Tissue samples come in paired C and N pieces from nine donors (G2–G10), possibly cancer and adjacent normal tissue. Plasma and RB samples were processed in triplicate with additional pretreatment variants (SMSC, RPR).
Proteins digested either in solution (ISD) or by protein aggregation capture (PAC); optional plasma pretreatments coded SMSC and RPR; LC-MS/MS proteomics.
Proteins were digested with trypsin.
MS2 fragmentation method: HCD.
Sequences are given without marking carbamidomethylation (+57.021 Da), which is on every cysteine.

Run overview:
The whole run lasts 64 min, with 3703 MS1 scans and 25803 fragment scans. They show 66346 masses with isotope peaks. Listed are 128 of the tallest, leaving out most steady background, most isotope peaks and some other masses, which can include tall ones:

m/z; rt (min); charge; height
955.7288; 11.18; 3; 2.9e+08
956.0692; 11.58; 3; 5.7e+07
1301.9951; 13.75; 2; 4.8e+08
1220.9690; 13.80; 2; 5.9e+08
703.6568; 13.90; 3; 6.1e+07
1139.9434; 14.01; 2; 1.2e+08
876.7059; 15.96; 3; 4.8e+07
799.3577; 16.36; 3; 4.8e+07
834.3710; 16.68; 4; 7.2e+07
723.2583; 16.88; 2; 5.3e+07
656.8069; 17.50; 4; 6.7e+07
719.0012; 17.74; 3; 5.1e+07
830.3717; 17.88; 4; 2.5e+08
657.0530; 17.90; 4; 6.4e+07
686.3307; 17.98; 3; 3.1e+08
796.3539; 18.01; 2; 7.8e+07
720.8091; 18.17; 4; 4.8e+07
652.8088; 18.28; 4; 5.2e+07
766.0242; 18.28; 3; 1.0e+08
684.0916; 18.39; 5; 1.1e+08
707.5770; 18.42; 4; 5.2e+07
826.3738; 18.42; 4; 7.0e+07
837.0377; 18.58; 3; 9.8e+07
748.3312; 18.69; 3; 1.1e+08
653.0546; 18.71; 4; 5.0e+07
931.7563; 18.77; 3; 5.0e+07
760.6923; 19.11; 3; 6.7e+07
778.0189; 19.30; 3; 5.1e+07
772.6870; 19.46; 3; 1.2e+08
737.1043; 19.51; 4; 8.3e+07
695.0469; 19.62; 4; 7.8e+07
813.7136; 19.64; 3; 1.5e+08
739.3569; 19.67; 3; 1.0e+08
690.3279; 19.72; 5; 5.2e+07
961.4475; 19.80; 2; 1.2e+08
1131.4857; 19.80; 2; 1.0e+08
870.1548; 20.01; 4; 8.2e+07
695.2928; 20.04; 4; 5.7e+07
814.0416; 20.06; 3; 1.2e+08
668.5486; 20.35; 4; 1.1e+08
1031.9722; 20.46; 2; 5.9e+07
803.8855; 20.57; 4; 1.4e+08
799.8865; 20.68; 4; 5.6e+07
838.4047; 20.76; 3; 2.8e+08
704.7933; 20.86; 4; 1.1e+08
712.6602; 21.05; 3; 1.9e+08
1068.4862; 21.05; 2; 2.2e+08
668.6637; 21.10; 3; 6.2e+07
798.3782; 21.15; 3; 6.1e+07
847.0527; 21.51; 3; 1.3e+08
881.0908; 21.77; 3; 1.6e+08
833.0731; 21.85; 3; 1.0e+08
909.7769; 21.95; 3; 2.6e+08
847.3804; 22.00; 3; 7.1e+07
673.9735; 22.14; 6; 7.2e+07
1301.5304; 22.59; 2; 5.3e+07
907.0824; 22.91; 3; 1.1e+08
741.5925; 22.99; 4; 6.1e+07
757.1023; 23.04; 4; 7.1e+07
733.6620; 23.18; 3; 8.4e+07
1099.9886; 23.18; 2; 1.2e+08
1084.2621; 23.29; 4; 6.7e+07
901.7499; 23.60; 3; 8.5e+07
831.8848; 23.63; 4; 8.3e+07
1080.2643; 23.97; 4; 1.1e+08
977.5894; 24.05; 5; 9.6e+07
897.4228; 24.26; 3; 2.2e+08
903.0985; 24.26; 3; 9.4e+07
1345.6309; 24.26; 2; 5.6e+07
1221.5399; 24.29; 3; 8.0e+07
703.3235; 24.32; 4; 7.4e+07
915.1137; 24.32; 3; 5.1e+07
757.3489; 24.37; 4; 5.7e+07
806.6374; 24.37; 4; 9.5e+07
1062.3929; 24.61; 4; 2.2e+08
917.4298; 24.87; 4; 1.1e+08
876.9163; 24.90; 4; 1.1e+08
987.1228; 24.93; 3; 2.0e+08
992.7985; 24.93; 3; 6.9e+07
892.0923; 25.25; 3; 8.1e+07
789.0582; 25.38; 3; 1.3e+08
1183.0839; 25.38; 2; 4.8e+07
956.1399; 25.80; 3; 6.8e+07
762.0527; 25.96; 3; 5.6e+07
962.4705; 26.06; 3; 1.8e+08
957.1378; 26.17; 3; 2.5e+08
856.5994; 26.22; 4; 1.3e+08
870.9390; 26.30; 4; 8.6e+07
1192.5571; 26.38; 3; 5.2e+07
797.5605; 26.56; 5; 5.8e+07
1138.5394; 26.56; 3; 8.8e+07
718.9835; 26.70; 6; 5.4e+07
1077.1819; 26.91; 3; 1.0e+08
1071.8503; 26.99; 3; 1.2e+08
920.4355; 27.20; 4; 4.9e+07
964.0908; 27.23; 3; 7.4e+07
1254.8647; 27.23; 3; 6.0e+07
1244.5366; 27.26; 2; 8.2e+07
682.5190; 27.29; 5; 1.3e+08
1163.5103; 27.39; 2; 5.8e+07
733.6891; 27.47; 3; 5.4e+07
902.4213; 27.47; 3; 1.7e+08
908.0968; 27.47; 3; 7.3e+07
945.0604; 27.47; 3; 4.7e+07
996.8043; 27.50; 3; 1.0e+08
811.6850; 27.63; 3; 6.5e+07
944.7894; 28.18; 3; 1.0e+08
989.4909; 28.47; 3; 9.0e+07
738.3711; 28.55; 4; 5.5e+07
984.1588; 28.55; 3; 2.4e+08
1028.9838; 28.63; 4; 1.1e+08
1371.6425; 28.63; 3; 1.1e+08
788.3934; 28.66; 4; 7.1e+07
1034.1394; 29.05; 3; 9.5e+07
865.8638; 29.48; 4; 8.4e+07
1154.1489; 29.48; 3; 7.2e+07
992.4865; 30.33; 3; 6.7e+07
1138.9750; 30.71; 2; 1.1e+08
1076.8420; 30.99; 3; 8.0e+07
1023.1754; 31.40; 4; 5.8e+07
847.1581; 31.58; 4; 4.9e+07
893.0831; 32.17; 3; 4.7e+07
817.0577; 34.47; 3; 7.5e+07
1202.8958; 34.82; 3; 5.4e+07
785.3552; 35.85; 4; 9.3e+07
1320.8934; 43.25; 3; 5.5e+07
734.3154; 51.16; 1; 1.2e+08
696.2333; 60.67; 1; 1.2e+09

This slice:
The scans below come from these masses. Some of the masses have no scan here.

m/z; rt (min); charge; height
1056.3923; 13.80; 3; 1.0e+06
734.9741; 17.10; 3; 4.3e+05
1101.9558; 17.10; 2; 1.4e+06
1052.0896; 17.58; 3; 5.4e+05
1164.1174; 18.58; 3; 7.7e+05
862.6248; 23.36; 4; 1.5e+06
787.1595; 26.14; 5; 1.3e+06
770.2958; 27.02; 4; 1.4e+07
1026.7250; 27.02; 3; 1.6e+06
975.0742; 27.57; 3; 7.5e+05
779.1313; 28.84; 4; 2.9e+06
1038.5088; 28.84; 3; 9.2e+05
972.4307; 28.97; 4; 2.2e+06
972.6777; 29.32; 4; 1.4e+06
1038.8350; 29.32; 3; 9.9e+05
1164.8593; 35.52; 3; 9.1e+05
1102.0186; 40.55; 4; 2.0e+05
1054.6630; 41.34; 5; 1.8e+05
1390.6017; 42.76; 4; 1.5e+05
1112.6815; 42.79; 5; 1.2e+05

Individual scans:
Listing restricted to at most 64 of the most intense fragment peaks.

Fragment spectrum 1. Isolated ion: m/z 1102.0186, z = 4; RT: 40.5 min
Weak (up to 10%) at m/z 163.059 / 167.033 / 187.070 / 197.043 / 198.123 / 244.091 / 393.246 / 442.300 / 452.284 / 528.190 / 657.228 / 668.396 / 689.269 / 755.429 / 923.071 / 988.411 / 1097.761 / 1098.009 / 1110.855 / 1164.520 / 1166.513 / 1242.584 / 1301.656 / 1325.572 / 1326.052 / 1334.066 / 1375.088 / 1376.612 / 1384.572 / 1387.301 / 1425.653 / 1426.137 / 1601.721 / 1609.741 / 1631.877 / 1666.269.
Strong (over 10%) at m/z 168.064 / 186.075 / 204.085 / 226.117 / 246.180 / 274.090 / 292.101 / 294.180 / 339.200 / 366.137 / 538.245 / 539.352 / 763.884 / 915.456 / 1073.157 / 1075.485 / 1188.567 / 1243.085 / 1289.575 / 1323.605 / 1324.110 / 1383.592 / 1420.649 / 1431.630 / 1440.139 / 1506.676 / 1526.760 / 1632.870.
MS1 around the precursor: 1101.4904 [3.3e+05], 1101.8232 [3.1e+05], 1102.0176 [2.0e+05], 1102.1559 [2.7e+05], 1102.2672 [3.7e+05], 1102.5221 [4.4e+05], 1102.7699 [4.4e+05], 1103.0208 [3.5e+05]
Top hit: QDMGEEAEEEPQKVN[Deamidated]GEVSHVDIDVLPQIICCSEPPVVK
Certainty: high
Lower-ranked matches: -
Peak assignments:
539.352	y5+
763.884	y13++
1075.485	y9+
1440.139	b26++
1188.567	y10+
246.180	y2+
1526.760	y13+
915.456	y8+
339.200	LPQ internal
1289.575	b34+++
1431.630	b26-NH3++
1073.157	b29+++
294.180	PPV internal
1383.592	b25++
538.245	y9++
755.429	y7+
244.091	b2+
393.246	PPVV internal
1375.088	b25-NH3++
1301.656	y11+
442.300	y4+
1097.761	prec-NH3++++
668.396	y6+
1098.009	prec-NH3++++ isotope
1387.301	b37+++
452.284	LPQI internal
1334.066	b24++
1110.855	b30+++

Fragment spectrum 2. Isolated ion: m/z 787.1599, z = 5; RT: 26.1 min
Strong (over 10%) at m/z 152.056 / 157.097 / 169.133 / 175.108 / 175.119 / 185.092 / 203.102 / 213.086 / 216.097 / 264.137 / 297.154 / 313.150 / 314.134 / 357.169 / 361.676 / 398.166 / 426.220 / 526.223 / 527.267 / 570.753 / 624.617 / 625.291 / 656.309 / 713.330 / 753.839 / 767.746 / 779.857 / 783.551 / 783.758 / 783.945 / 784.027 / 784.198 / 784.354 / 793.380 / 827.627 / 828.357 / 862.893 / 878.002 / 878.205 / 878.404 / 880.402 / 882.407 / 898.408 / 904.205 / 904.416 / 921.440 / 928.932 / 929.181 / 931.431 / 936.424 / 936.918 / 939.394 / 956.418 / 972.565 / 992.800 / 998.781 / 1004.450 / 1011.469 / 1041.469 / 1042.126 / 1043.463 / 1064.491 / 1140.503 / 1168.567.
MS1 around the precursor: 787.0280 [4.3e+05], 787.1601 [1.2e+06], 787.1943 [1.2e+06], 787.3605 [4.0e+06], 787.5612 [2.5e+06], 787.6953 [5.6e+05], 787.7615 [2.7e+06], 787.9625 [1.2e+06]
Top hit: VPGGGEQPAQPN[Deamidated]GWQYHSPSRPGSTAFPSQDGETGGHR
Certainty: moderate
Lower-ranked matches: -
Peak assignments:
828.357	y8+
527.267	y5+
713.330	y7+
625.291	b7+
426.220	y4+
1004.450	y28+++
931.431	b27+++
921.440	b10+
185.092	SP internal
175.119	y1+
783.551	prec-H2O^5
297.154	QPA internal
526.223	PGGGEQ internal
956.418	y9+
169.133	a2+
793.380	b9+
882.407	b26+++
357.169	y7++
398.166	QPN[Deamidated]G internal
783.758	prec-NH3^5
570.753	y11++
656.309	y6+
1140.503	y11+
992.800	b29+++
1064.491	y21++
216.097	SQ internal
904.416	b10-NH3+
213.086	PN[Deamidated] internal
157.097	SP-CO internal
939.394	y9-NH3+
264.137	y5++
928.932	y18++
313.150	PSQ internal

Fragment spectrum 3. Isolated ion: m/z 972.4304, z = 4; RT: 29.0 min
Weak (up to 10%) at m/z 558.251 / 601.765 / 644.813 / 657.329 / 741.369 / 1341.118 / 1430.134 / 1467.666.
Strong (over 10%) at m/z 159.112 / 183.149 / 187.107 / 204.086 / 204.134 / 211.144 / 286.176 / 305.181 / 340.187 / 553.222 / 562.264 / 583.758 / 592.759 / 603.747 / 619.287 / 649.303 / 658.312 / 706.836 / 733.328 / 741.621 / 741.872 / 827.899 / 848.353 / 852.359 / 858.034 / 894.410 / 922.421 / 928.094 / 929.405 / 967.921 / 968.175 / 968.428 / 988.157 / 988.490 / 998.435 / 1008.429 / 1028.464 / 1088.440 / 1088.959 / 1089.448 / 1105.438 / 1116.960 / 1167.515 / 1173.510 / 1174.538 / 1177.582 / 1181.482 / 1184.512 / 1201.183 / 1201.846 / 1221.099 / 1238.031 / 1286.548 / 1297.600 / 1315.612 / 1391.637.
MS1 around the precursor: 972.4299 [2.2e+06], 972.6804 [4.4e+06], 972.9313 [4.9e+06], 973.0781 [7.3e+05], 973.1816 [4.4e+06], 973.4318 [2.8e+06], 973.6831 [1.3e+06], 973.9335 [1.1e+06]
Top hit: SVVCMTNHVSSLPLEGCGNNRPAEATPCDNGPCTGK
Certainty: very high
Lower-ranked matches: -
Peak assignments:
1105.438	y10+
553.222	y10++
1286.548	y24++
159.112	a2+
1315.612	b12+
858.034	y24+++
1116.960	y21++
968.428	prec-NH3++++ isotope
187.107	b2+
968.175	prec-NH3++++
183.149	LP-CO internal
1391.637	b26++
1181.482	y22++
1297.600	b12-H2O+
928.094	b26+++
649.303	b12-H2O++
211.144	LP internal
733.328	y7+
1184.512	b11-H2O+
340.187	PLE internal
562.264	y5+
592.759	b11-H2O++
1088.440	y20++
619.287	y6+
1028.464	b9+
967.921	prec-H2O++++
658.312	b12++
305.181	y3+
1008.429	y19++
827.899	b15++
286.176	b3+
204.134	y2+
603.747	y11++
706.836	b13++
1201.183	y33+++
894.410	b25+++
1238.031	y23++
848.353	y8+
1341.118	b25++
1430.134	y27++
601.765	b11++
558.251	b10++

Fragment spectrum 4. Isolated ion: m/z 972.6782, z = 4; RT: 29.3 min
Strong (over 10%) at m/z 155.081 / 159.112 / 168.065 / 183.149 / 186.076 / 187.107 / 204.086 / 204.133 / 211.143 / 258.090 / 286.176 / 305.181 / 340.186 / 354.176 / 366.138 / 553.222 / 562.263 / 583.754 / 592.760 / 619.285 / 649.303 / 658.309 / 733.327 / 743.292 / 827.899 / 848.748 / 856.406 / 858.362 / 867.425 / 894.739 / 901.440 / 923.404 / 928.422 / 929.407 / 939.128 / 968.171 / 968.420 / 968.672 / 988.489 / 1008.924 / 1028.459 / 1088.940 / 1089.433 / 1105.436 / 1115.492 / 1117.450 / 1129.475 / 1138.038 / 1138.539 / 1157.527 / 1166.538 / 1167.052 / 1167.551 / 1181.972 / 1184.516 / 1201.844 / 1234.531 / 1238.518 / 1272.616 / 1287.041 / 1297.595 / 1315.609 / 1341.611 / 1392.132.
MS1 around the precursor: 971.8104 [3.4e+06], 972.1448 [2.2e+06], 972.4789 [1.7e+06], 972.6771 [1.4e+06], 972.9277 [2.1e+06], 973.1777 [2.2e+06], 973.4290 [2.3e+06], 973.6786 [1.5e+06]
Relative to scan 3, this peptide measures about 0.99 Da heavier. The peaks in common include scan 3's b15++, y2+, y3+, y5+, y6+, y7+, y10+ and y10++. Shifted by that mass, divided by the ion's charge: that scan's b25++ to 1341.611, b25+++ to 894.739, b26++ to 1392.132, b26+++ to 928.422, y19++ to 1008.924.
Top hit: SVVCMTNHVSSLPLEGCGNN[Deamidated]RPAEATPCDNGPCTGK
Certainty: moderate
Lower-ranked matches: SVVCMTNHVSSLPLEGCGN[Deamidated]NRPAEATPCDNGPCTGK (very low)
The fragments leave the site open.
Peak assignments (first sequence):
1105.436	y10+
1287.041	y24++
159.112	a2+
553.222	y10++
858.362	y24+++
1315.609	b12+
1117.450	y21++
187.107	b2+
183.149	LP-CO internal
968.672	prec-NH3++++ isotope
968.420	prec-NH3++++
649.303	b12-H2O++
1392.132	b26++
1297.595	b12-H2O+
928.422	b26+++
340.186	PLE internal
619.285	y6+
1184.516	b11-H2O+
211.143	LP internal
1181.972	y22++
856.406	b16++
562.263	y5+
1089.433	y20++ isotope
592.760	b11-H2O++
305.181	y3+
968.171	prec-H2O++++
1028.459	b9+
733.327	y7+
658.309	b12++
827.899	b15++
1008.924	y19++
204.133	y2+
1238.518	y23++
258.090	PC internal
155.081	GP internal
1341.611	b25++
286.176	b3+
1157.527	b21++
1115.492	b10+
894.739	b25+++
1088.940	y20++
1234.531	y34+++

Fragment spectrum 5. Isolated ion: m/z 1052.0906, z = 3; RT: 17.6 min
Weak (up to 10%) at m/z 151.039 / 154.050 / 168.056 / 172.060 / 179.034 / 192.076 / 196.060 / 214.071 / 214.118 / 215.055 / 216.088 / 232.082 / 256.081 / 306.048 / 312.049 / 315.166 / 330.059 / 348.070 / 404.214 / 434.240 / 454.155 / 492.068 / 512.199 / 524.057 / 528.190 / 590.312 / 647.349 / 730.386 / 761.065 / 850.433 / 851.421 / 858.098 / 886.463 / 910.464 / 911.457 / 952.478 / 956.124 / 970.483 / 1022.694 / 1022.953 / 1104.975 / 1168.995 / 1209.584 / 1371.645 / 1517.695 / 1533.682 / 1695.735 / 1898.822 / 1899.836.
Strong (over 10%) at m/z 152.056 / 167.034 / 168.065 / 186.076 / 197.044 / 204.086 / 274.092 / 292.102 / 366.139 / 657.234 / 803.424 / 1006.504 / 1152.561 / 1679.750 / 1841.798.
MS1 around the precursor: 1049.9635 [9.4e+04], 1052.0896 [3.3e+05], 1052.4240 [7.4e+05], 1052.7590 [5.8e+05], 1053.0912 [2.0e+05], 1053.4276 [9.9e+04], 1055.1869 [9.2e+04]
Top hit: N[Glycan:HexNAc4Hex5Fuc1NeuAc2]VSVAEGK
Certainty: high
Lower-ranked matches: -
Peak assignments:
204.086	oxonium HexNAc
274.092	oxonium NeuAc-H2O
366.139	oxonium HexHexNAc
168.065	oxonium HexNAc-2H2O
292.102	oxonium NeuAc
657.234	oxonium HexHexNAcNeuAc
186.076	oxonium HexNAc-H2O
1006.504	Y1+
803.424	Y0+
1152.561	Y1+Fuc+
1533.682	Y4+
590.312	y6+
1695.735	Y5+
528.190	oxonium Hex2HexNAc
1209.584	Y2+
404.214	y4+
1371.645	Y3+
214.118	b2+
512.199	oxonium HexHexNAcFuc
315.166	y3-H2O+

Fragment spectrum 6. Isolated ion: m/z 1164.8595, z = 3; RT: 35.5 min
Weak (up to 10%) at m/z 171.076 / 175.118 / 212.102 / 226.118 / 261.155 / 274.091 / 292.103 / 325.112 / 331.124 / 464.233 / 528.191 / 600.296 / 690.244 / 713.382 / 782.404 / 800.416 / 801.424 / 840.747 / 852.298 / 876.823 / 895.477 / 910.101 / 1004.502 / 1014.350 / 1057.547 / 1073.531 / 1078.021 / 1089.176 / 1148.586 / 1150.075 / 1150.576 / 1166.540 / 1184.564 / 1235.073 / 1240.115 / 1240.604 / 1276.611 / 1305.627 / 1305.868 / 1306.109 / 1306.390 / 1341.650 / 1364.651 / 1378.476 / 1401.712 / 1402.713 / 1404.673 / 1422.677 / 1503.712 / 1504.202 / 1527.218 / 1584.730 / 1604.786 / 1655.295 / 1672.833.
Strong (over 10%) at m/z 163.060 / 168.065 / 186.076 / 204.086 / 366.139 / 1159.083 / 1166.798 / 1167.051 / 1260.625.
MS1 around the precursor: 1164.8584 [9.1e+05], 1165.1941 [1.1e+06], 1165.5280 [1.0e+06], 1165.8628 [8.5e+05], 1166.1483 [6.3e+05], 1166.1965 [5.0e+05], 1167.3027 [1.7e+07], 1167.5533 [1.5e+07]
Top hit: GVTNDLLSIQGNTGPSWINK plus an N-glycan near 1378 Da; its composition is open
Certainty: high
Lower-ranked matches: -
Peak assignments:
204.086	oxonium HexNAc
1159.083	Y1++
366.139	oxonium HexHexNAc
168.065	oxonium HexNAc-2H2O
186.076	oxonium HexNAc-H2O
1260.625	Y2++
1504.202	Y5++ isotope
528.191	oxonium Hex2HexNAc
1341.650	Y3++
1057.547	Y0++
1422.677	Y4++
331.124	TND internal
713.382	b7+
1503.712	Y5++
261.155	y2+
600.296	b6+
1402.713	y13+ isotope
1401.712	y13+
840.747	Y2+++
1073.531	y10+
782.404	b8-H2O+
801.424	y7+
800.416	b8+
1184.564	y11-NH3+
895.477	b9-H2O+

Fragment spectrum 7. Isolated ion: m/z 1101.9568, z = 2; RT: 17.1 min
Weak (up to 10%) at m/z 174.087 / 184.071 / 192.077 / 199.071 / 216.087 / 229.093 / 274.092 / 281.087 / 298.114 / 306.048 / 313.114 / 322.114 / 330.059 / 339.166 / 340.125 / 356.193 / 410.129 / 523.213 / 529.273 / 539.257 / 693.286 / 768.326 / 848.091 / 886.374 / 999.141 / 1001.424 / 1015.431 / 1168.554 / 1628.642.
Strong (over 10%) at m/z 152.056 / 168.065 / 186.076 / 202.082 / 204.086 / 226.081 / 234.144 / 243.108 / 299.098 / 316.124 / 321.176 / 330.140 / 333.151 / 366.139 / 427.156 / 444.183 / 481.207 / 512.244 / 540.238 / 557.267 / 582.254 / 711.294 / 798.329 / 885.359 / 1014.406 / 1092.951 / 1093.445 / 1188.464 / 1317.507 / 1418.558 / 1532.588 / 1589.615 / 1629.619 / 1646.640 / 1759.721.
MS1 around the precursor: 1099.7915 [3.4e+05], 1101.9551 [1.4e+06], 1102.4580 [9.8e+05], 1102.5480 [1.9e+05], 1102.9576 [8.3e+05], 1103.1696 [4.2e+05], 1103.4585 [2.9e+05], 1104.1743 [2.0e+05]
Top hit: NSNQLGGNTESSESSETCSSK
Certainty: very high
Lower-ranked matches: -
Peak assignments:
1646.640	y16+
1093.445	prec-NH3++
202.082	b2+
444.183	b4+
1188.464	y11+
582.254	y5+
885.359	y8+
1759.721	y17+
321.176	y3+
481.207	y4+
798.329	y7+
1589.615	y15+
1317.507	y12+
1418.558	y13+
234.144	y2+
557.267	b5+
316.124	b3+
243.108	NQ internal
1092.951	prec-H2O++
427.156	b4-NH3+
1014.406	y9+
330.140	SNQ internal
1532.588	y14+
1629.619	y16-NH3+
711.294	y6+
299.098	b3-NH3+
540.238	b5-NH3+
174.087	a2+
1628.642	y16-H2O+
229.093	GGN internal
529.273	a5+
356.193	NQL internal
298.114	b3-H2O+
1001.424	y19++
184.071	b2-H2O+
693.286	y6-H2O+
539.257	b5-H2O+
768.326	b8-NH3+

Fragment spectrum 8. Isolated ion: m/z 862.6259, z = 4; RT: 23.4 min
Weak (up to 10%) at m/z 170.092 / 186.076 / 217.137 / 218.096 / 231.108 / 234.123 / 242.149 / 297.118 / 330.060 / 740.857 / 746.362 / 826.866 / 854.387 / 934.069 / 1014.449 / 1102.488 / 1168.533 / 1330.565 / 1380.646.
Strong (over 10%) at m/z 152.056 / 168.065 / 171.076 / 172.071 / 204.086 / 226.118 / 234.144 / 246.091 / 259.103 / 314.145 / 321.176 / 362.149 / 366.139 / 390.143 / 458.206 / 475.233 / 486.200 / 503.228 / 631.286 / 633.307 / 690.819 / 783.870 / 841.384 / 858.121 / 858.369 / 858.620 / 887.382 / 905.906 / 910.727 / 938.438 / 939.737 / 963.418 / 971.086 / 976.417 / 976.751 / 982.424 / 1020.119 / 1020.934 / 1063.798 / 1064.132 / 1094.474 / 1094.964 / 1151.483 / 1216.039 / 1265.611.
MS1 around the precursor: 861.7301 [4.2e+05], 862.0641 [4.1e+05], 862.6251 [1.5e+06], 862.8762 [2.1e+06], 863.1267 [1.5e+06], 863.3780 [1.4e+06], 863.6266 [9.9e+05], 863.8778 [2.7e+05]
Top hit: SGNMIQSANDKNFDDEDSVDGNRPSSASSTSSK
Certainty: very high
Lower-ranked matches: -
Peak assignments:
259.103	b3+
858.369	prec-NH3++++
939.737	y27+++
982.424	y28+++
390.143	b4+
1020.119	y29+++
1020.934	y20++
858.620	prec-NH3++++ isotope
633.307	y13++
690.819	y14++
783.870	y16++
841.384	y9+
1064.132	y30+++ isotope
963.418	y19++
503.228	b5+
905.906	y18++
1151.483	y22++
486.200	b5-NH3+
234.144	y2+
910.727	y26+++
1094.474	y21++
475.233	a5+
321.176	y3+
1265.611	y13+
362.149	a4+
172.071	GN internal
631.286	b6+
1063.798	y30+++
858.121	prec-H2O++++
938.438	y10+
246.091	NM internal
242.149	IQ internal
218.096	NM-CO internal
231.108	a3+

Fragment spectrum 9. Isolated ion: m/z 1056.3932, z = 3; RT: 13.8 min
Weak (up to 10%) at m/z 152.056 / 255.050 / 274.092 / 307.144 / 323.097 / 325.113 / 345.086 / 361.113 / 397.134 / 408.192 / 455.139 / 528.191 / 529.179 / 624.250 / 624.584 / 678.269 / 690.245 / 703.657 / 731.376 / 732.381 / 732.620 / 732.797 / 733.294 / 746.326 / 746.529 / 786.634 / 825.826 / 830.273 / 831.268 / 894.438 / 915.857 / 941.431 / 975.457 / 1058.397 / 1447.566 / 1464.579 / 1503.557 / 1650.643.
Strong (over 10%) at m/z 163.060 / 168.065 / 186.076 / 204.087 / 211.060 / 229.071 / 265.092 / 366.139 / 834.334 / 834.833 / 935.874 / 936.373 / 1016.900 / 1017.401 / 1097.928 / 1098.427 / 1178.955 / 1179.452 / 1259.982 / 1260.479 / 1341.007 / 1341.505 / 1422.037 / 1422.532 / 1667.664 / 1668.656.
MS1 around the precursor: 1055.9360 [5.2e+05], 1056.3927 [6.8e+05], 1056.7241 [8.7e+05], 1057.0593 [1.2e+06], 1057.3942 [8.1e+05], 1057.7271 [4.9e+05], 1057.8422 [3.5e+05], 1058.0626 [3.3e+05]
Top hit: DSCESNHNITCK, glycosylated (about 1703 Da of glycan, composition uncertain)
Certainty: high
Lower-ranked matches: -
Peak assignments:
204.087	oxonium HexNAc
834.833	Y1++ isotope
834.334	Y1++
1098.427	Y4++ isotope
1668.656	Y1+ isotope
168.065	oxonium HexNAc-2H2O
1017.401	Y3++ isotope
936.373	Y2++ isotope
1179.452	Y5++ isotope
366.139	oxonium HexHexNAc
1016.900	Y3++
1667.664	Y1+
186.076	oxonium HexNAc-H2O
1097.928	Y4++
935.874	Y2++
1178.955	Y5++
1464.579	Y0+
528.191	oxonium Hex2HexNAc
624.584	Y2+++ isotope
733.294	Y0++ isotope
408.192	y3+
307.144	y2+
678.269	Y3+++
732.797	Y0++
624.250	Y2+++
830.273	b7+
345.086	b3-H2O+

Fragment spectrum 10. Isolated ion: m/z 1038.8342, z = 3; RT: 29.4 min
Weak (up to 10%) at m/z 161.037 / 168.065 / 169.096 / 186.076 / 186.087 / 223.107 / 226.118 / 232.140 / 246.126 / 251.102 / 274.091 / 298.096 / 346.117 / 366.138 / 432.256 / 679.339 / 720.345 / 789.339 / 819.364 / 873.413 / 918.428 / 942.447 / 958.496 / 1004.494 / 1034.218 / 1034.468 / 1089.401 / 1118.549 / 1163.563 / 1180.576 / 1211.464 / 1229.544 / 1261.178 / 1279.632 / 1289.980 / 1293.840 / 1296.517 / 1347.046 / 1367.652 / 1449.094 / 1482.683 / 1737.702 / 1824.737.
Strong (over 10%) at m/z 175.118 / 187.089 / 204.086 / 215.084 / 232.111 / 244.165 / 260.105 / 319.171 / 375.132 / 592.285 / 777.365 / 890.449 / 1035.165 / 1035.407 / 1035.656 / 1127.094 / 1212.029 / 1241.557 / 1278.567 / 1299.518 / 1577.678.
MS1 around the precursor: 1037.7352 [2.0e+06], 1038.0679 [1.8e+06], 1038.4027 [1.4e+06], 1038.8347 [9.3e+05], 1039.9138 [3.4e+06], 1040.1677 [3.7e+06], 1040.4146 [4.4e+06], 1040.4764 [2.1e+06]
Top hit: SYIEVSHGLGHVPQQN[Deamidated]GFSGTSETANIQR
Certainty: moderate
Lower-ranked matches: -
Peak assignments:
175.118	y1+
1367.652	y13+
1279.632	b12+
918.428	y17++
223.107	a2+
1180.576	b11+
1482.683	y14+
251.102	b2+
1163.563	y11+
873.413	b8+

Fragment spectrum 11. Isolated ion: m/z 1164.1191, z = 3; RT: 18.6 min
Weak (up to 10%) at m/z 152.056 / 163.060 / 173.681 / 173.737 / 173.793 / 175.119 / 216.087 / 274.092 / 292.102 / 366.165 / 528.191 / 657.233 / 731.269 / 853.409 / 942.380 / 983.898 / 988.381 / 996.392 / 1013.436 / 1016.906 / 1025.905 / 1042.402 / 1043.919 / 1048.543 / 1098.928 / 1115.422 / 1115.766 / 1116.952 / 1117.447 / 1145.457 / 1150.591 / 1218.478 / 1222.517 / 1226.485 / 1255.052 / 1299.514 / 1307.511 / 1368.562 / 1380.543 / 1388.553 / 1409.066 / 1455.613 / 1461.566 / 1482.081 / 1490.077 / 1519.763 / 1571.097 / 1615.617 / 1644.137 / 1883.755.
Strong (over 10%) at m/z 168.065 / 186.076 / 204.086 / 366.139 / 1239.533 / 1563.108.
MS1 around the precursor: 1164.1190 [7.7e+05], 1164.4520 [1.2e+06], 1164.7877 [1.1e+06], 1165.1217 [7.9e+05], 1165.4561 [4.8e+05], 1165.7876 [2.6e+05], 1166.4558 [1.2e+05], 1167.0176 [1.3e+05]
Top hit: GPNCSEPECPGNCHLR plus an N-glycan near 1607 Da; its composition is open
Certainty: high
Lower-ranked matches: -
Peak assignments:
204.086	oxonium HexNAc
366.139	oxonium HexHexNAc
168.065	oxonium HexNAc-2H2O
186.076	oxonium HexNAc-H2O
1239.533	y10+
1043.919	Y1++
853.409	y7+
942.380	Y0++
1226.485	Y3++
528.191	oxonium Hex2HexNAc
1117.447	Y1+Fuc++ isotope
1013.436	y8+
1307.511	Y4++
1145.457	Y2++
175.119	y1+
1883.755	Y0+
1116.952	Y1+Fuc++
1455.613	y12+
1388.553	Y5++
1222.517	y10-NH3+
1368.562	y11+
1218.478	Y2+Fuc++

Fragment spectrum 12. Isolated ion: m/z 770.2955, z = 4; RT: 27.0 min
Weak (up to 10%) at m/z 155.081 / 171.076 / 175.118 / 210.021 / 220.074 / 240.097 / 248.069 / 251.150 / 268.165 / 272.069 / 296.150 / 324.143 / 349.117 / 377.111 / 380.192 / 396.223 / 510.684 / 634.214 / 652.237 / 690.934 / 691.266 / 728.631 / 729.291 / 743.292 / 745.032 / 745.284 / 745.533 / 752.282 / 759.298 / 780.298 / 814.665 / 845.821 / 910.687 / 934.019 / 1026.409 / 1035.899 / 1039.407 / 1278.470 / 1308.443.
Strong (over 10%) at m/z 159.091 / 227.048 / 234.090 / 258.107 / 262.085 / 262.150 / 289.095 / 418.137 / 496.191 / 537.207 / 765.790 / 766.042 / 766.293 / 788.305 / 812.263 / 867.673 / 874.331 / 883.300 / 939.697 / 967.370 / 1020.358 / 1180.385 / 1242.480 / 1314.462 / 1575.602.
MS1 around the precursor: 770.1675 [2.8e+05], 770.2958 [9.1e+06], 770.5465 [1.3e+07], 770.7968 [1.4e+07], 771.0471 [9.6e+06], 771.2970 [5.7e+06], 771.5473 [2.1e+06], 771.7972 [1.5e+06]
Top hit: TCSECQELHWGDPGLQCHACDCDSR
Certainty: very high
Lower-ranked matches: -
Peak assignments:
262.150	y2+
788.305	y13++
262.085	b2+
883.300	y7+
234.090	a2+
766.042	prec-NH3++++
1020.358	y8+
812.263	y6+
537.207	y4+
766.293	prec-NH3++++ isotope
967.370	y16++
1180.385	y9+
765.790	prec-H2O++++
258.107	QE internal
496.191	HWGD internal
867.673	y21+++
874.331	y15++
159.091	imm. W
289.095	CQ internal
418.137	ECQ internal
1575.602	y13+
910.687	y22+++
752.282	b12++
745.284	y24++++ isotope
175.118	y1+
1035.899	y17++
155.081	PG internal
251.150	LH internal
296.150	HW-CO internal
377.111	CSE internal
1308.443	y10+
745.533	y24++++ 2nd isotope
349.117	b3+
324.143	HW internal
691.266	y17+++ isotope
268.165	PGL internal
510.684	y8++
396.223	PGLQ internal
745.032	y24++++
220.074	CS-CO internal
240.097	QE-H2O internal
652.237	y5+
248.069	CS internal
380.192	ELH internal
845.821	y14++
728.631	y18+++
690.934	y17+++

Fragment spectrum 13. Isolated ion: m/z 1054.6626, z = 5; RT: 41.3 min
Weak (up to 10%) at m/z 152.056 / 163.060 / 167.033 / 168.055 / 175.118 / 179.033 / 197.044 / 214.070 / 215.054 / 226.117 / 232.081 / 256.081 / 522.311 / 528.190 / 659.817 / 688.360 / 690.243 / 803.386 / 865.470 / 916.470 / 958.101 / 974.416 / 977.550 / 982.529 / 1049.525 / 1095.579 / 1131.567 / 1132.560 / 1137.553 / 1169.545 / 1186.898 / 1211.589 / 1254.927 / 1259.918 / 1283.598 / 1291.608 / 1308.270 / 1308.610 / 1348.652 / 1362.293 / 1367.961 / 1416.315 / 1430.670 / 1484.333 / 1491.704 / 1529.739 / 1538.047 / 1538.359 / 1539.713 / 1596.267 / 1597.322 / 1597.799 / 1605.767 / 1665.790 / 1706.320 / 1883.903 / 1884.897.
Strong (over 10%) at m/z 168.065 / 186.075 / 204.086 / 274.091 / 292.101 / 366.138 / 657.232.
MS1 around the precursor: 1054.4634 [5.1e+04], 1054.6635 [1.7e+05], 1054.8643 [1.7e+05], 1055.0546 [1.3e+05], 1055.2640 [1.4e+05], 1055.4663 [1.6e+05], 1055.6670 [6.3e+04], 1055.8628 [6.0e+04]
Top hit: not identified

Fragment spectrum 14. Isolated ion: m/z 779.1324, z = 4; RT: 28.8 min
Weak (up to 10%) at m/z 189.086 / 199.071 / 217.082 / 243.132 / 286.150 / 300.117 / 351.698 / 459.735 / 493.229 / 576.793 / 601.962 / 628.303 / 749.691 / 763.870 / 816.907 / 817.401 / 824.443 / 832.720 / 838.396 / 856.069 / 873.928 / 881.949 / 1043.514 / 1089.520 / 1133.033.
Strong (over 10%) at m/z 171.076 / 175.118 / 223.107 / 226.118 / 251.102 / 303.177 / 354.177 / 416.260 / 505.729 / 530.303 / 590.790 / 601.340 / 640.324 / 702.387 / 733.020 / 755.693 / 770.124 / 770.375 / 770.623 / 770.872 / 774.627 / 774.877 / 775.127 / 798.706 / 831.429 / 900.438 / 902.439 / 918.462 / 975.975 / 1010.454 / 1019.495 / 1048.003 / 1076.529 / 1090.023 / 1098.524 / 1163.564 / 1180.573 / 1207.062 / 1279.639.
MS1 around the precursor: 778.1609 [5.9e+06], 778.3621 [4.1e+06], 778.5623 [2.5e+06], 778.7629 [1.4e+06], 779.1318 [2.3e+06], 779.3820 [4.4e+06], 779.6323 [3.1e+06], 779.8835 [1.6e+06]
Top hit: SYIEVSHGLGHVPQQNGFSGTSETANIQR
Certainty: very high
Lower-ranked matches: -
Peak assignments:
774.877	prec-NH3++++
775.127	prec-NH3++++ isotope
702.387	y6+
601.340	y5+
774.627	prec-H2O++++
530.303	y4+
223.107	a2+
918.462	y8+
831.429	y7+
175.118	y1+
1279.639	b12+
975.975	b18++
902.439	b17++
303.177	y2+
251.102	b2+
1180.573	b11+
640.324	b12++
416.260	y3+
226.118	PQ internal
1163.564	y11+
171.076	TS-H2O internal
590.790	b11++
1098.524	b21++
1076.529	y10+
1048.003	b20++
354.177	PQQ internal
1090.023	b21-H2O++ isotope
601.962	b17+++
1043.514	b10+
217.082	SE internal
286.150	y2-NH3+
189.086	TS internal
1133.033	b22-H2O++
838.396	b24+++
873.928	b16++
199.071	SE-H2O internal
459.735	y8++
1089.520	b21-H2O++
351.698	y6++
243.132	IE internal
493.229	b4+
816.907	b15++

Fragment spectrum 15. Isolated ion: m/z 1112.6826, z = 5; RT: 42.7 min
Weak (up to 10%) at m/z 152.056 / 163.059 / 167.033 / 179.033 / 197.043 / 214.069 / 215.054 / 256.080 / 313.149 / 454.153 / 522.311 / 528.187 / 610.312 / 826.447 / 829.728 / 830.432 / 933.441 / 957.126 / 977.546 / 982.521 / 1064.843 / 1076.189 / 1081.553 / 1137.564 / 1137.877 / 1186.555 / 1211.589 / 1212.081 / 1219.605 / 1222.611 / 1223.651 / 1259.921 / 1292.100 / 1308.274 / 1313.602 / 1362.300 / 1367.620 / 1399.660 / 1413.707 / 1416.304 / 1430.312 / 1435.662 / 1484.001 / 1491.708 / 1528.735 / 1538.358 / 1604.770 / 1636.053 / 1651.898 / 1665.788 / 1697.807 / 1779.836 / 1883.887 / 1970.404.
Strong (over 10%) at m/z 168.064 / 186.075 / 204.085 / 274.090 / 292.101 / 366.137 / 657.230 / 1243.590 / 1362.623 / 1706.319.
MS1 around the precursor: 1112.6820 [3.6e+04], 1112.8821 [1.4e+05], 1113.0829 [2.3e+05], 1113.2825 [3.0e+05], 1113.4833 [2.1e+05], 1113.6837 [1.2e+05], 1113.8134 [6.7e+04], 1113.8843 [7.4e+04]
Top hit: IN[Glycan:HexNAc4Hex5Fuc1NeuAc2]GTQICPNDLVAFHDFSSDLENVPHLR
Certainty: high
Lower-ranked matches: -
Peak assignments:
204.085	oxonium HexNAc
274.090	oxonium NeuAc-H2O
366.137	oxonium HexHexNAc
168.064	oxonium HexNAc-2H2O
657.230	oxonium HexHexNAcNeuAc
292.101	oxonium NeuAc
186.075	oxonium HexNAc-H2O
1706.319	Y1++
522.311	y4+
933.441	y16-H2O++
528.187	oxonium Hex2HexNAc
1137.877	Y1+++
1212.081	y21++ isotope
1186.555	Y1+Fuc+++
977.546	y8+
1604.770	Y0++
610.312	b6-NH3+
1413.707	y12+
1313.602	Y4+++
1528.735	y13+
1211.589	y21++
1367.620	Y5+++
1665.788	y14+
1883.887	y16+

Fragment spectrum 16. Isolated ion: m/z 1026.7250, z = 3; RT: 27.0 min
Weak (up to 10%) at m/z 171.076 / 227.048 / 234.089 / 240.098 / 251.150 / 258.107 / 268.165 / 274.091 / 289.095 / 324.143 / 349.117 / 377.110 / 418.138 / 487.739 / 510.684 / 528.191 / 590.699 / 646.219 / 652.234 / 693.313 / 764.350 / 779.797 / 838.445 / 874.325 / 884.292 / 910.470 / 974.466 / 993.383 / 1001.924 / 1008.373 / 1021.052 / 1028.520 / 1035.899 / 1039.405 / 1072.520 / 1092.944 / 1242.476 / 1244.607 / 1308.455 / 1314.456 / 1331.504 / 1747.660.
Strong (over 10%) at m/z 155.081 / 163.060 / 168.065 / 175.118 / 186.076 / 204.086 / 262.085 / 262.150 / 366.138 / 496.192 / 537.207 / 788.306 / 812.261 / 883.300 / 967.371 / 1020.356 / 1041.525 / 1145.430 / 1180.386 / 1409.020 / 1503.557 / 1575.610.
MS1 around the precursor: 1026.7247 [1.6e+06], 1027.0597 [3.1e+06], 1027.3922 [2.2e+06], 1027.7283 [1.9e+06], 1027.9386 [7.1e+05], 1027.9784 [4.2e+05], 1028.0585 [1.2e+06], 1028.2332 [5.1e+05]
Same neutral mass as scan 12, in a different charge state and at about the same time. The peaks in common include that scan's y8++, y9+, y10+, y13+, y13++, y15++, y16++ and y17++.
Top hit: TCSECQELHWGDPGLQCHACDCDSR
Certainty: very high
Lower-ranked matches: -
Peak assignments:
788.306	y13++
262.150	y2+
1503.557	b12+
883.300	y7+
1575.610	y13+
537.207	y4+
1020.356	y8+
262.085	b2+
812.261	y6+
496.192	HWGD internal
1409.020	b23++
1180.386	y9+
967.371	y16++
1145.430	b9+
175.118	y1+
155.081	PG internal
1021.052	prec-NH3+++
1035.899	y17++
289.095	CQ internal
324.143	HW internal
874.325	y15++
258.107	QE internal
234.089	a2+
779.797	y13-NH3++
1008.373	b8+
693.313	PGLQCH internal
377.110	CSE internal
1331.504	b10+
268.165	PGL internal
510.684	y8++
646.219	y10-NH3++
349.117	b3+
590.699	y9++
251.150	LH internal
1308.455	y10+
240.098	QE-H2O internal
418.138	ECQ internal
652.234	y5+
1747.660	y15+

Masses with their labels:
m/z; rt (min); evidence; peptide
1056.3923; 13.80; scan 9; DSCESNHNITCK with an N-glycan of about 1703 Da, composition not settled
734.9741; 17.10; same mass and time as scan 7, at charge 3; NSNQLGGNTESSESSETCSSK
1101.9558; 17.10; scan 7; NSNQLGGNTESSESSETCSSK
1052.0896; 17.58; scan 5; N[Glycan:HexNAc4Hex5Fuc1NeuAc2]VSVAEGK
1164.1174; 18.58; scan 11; GPNCSEPECPGNCHLR plus an N-glycan near 1607 Da; its composition is open
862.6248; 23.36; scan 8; SGNMIQSANDKNFDDEDSVDGNRPSSASSTSSK
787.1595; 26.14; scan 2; VPGGGEQPAQPN[Deamidated]GWQYHSPSRPGSTAFPSQDGETGGHR (uncertain)
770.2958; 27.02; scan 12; TCSECQELHWGDPGLQCHACDCDSR
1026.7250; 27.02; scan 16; TCSECQELHWGDPGLQCHACDCDSR
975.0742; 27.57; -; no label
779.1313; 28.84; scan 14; SYIEVSHGLGHVPQQNGFSGTSETANIQR
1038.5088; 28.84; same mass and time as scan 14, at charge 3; SYIEVSHGLGHVPQQNGFSGTSETANIQR
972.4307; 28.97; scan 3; SVVCMTNHVSSLPLEGCGNNRPAEATPCDNGPCTGK
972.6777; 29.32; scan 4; SVVCMTNHVSSLPLEGCGNN[Deamidated]RPAEATPCDNGPCTGK (site uncertain)
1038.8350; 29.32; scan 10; SYIEVSHGLGHVPQQN[Deamidated]GFSGTSETANIQR (uncertain)
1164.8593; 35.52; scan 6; GVTNDLLSIQGNTGPSWINK plus an N-glycan near 1378 Da; its composition is open
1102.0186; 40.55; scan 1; QDMGEEAEEEPQKVN[Deamidated]GEVSHVDIDVLPQIICCSEPPVVK
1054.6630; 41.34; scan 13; no label
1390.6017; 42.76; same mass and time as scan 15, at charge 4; IN[Glycan:HexNAc4Hex5Fuc1NeuAc2]GTQICPNDLVAFHDFSSDLENVPHLR
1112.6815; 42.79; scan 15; IN[Glycan:HexNAc4Hex5Fuc1NeuAc2]GTQICPNDLVAFHDFSSDLENVPHLR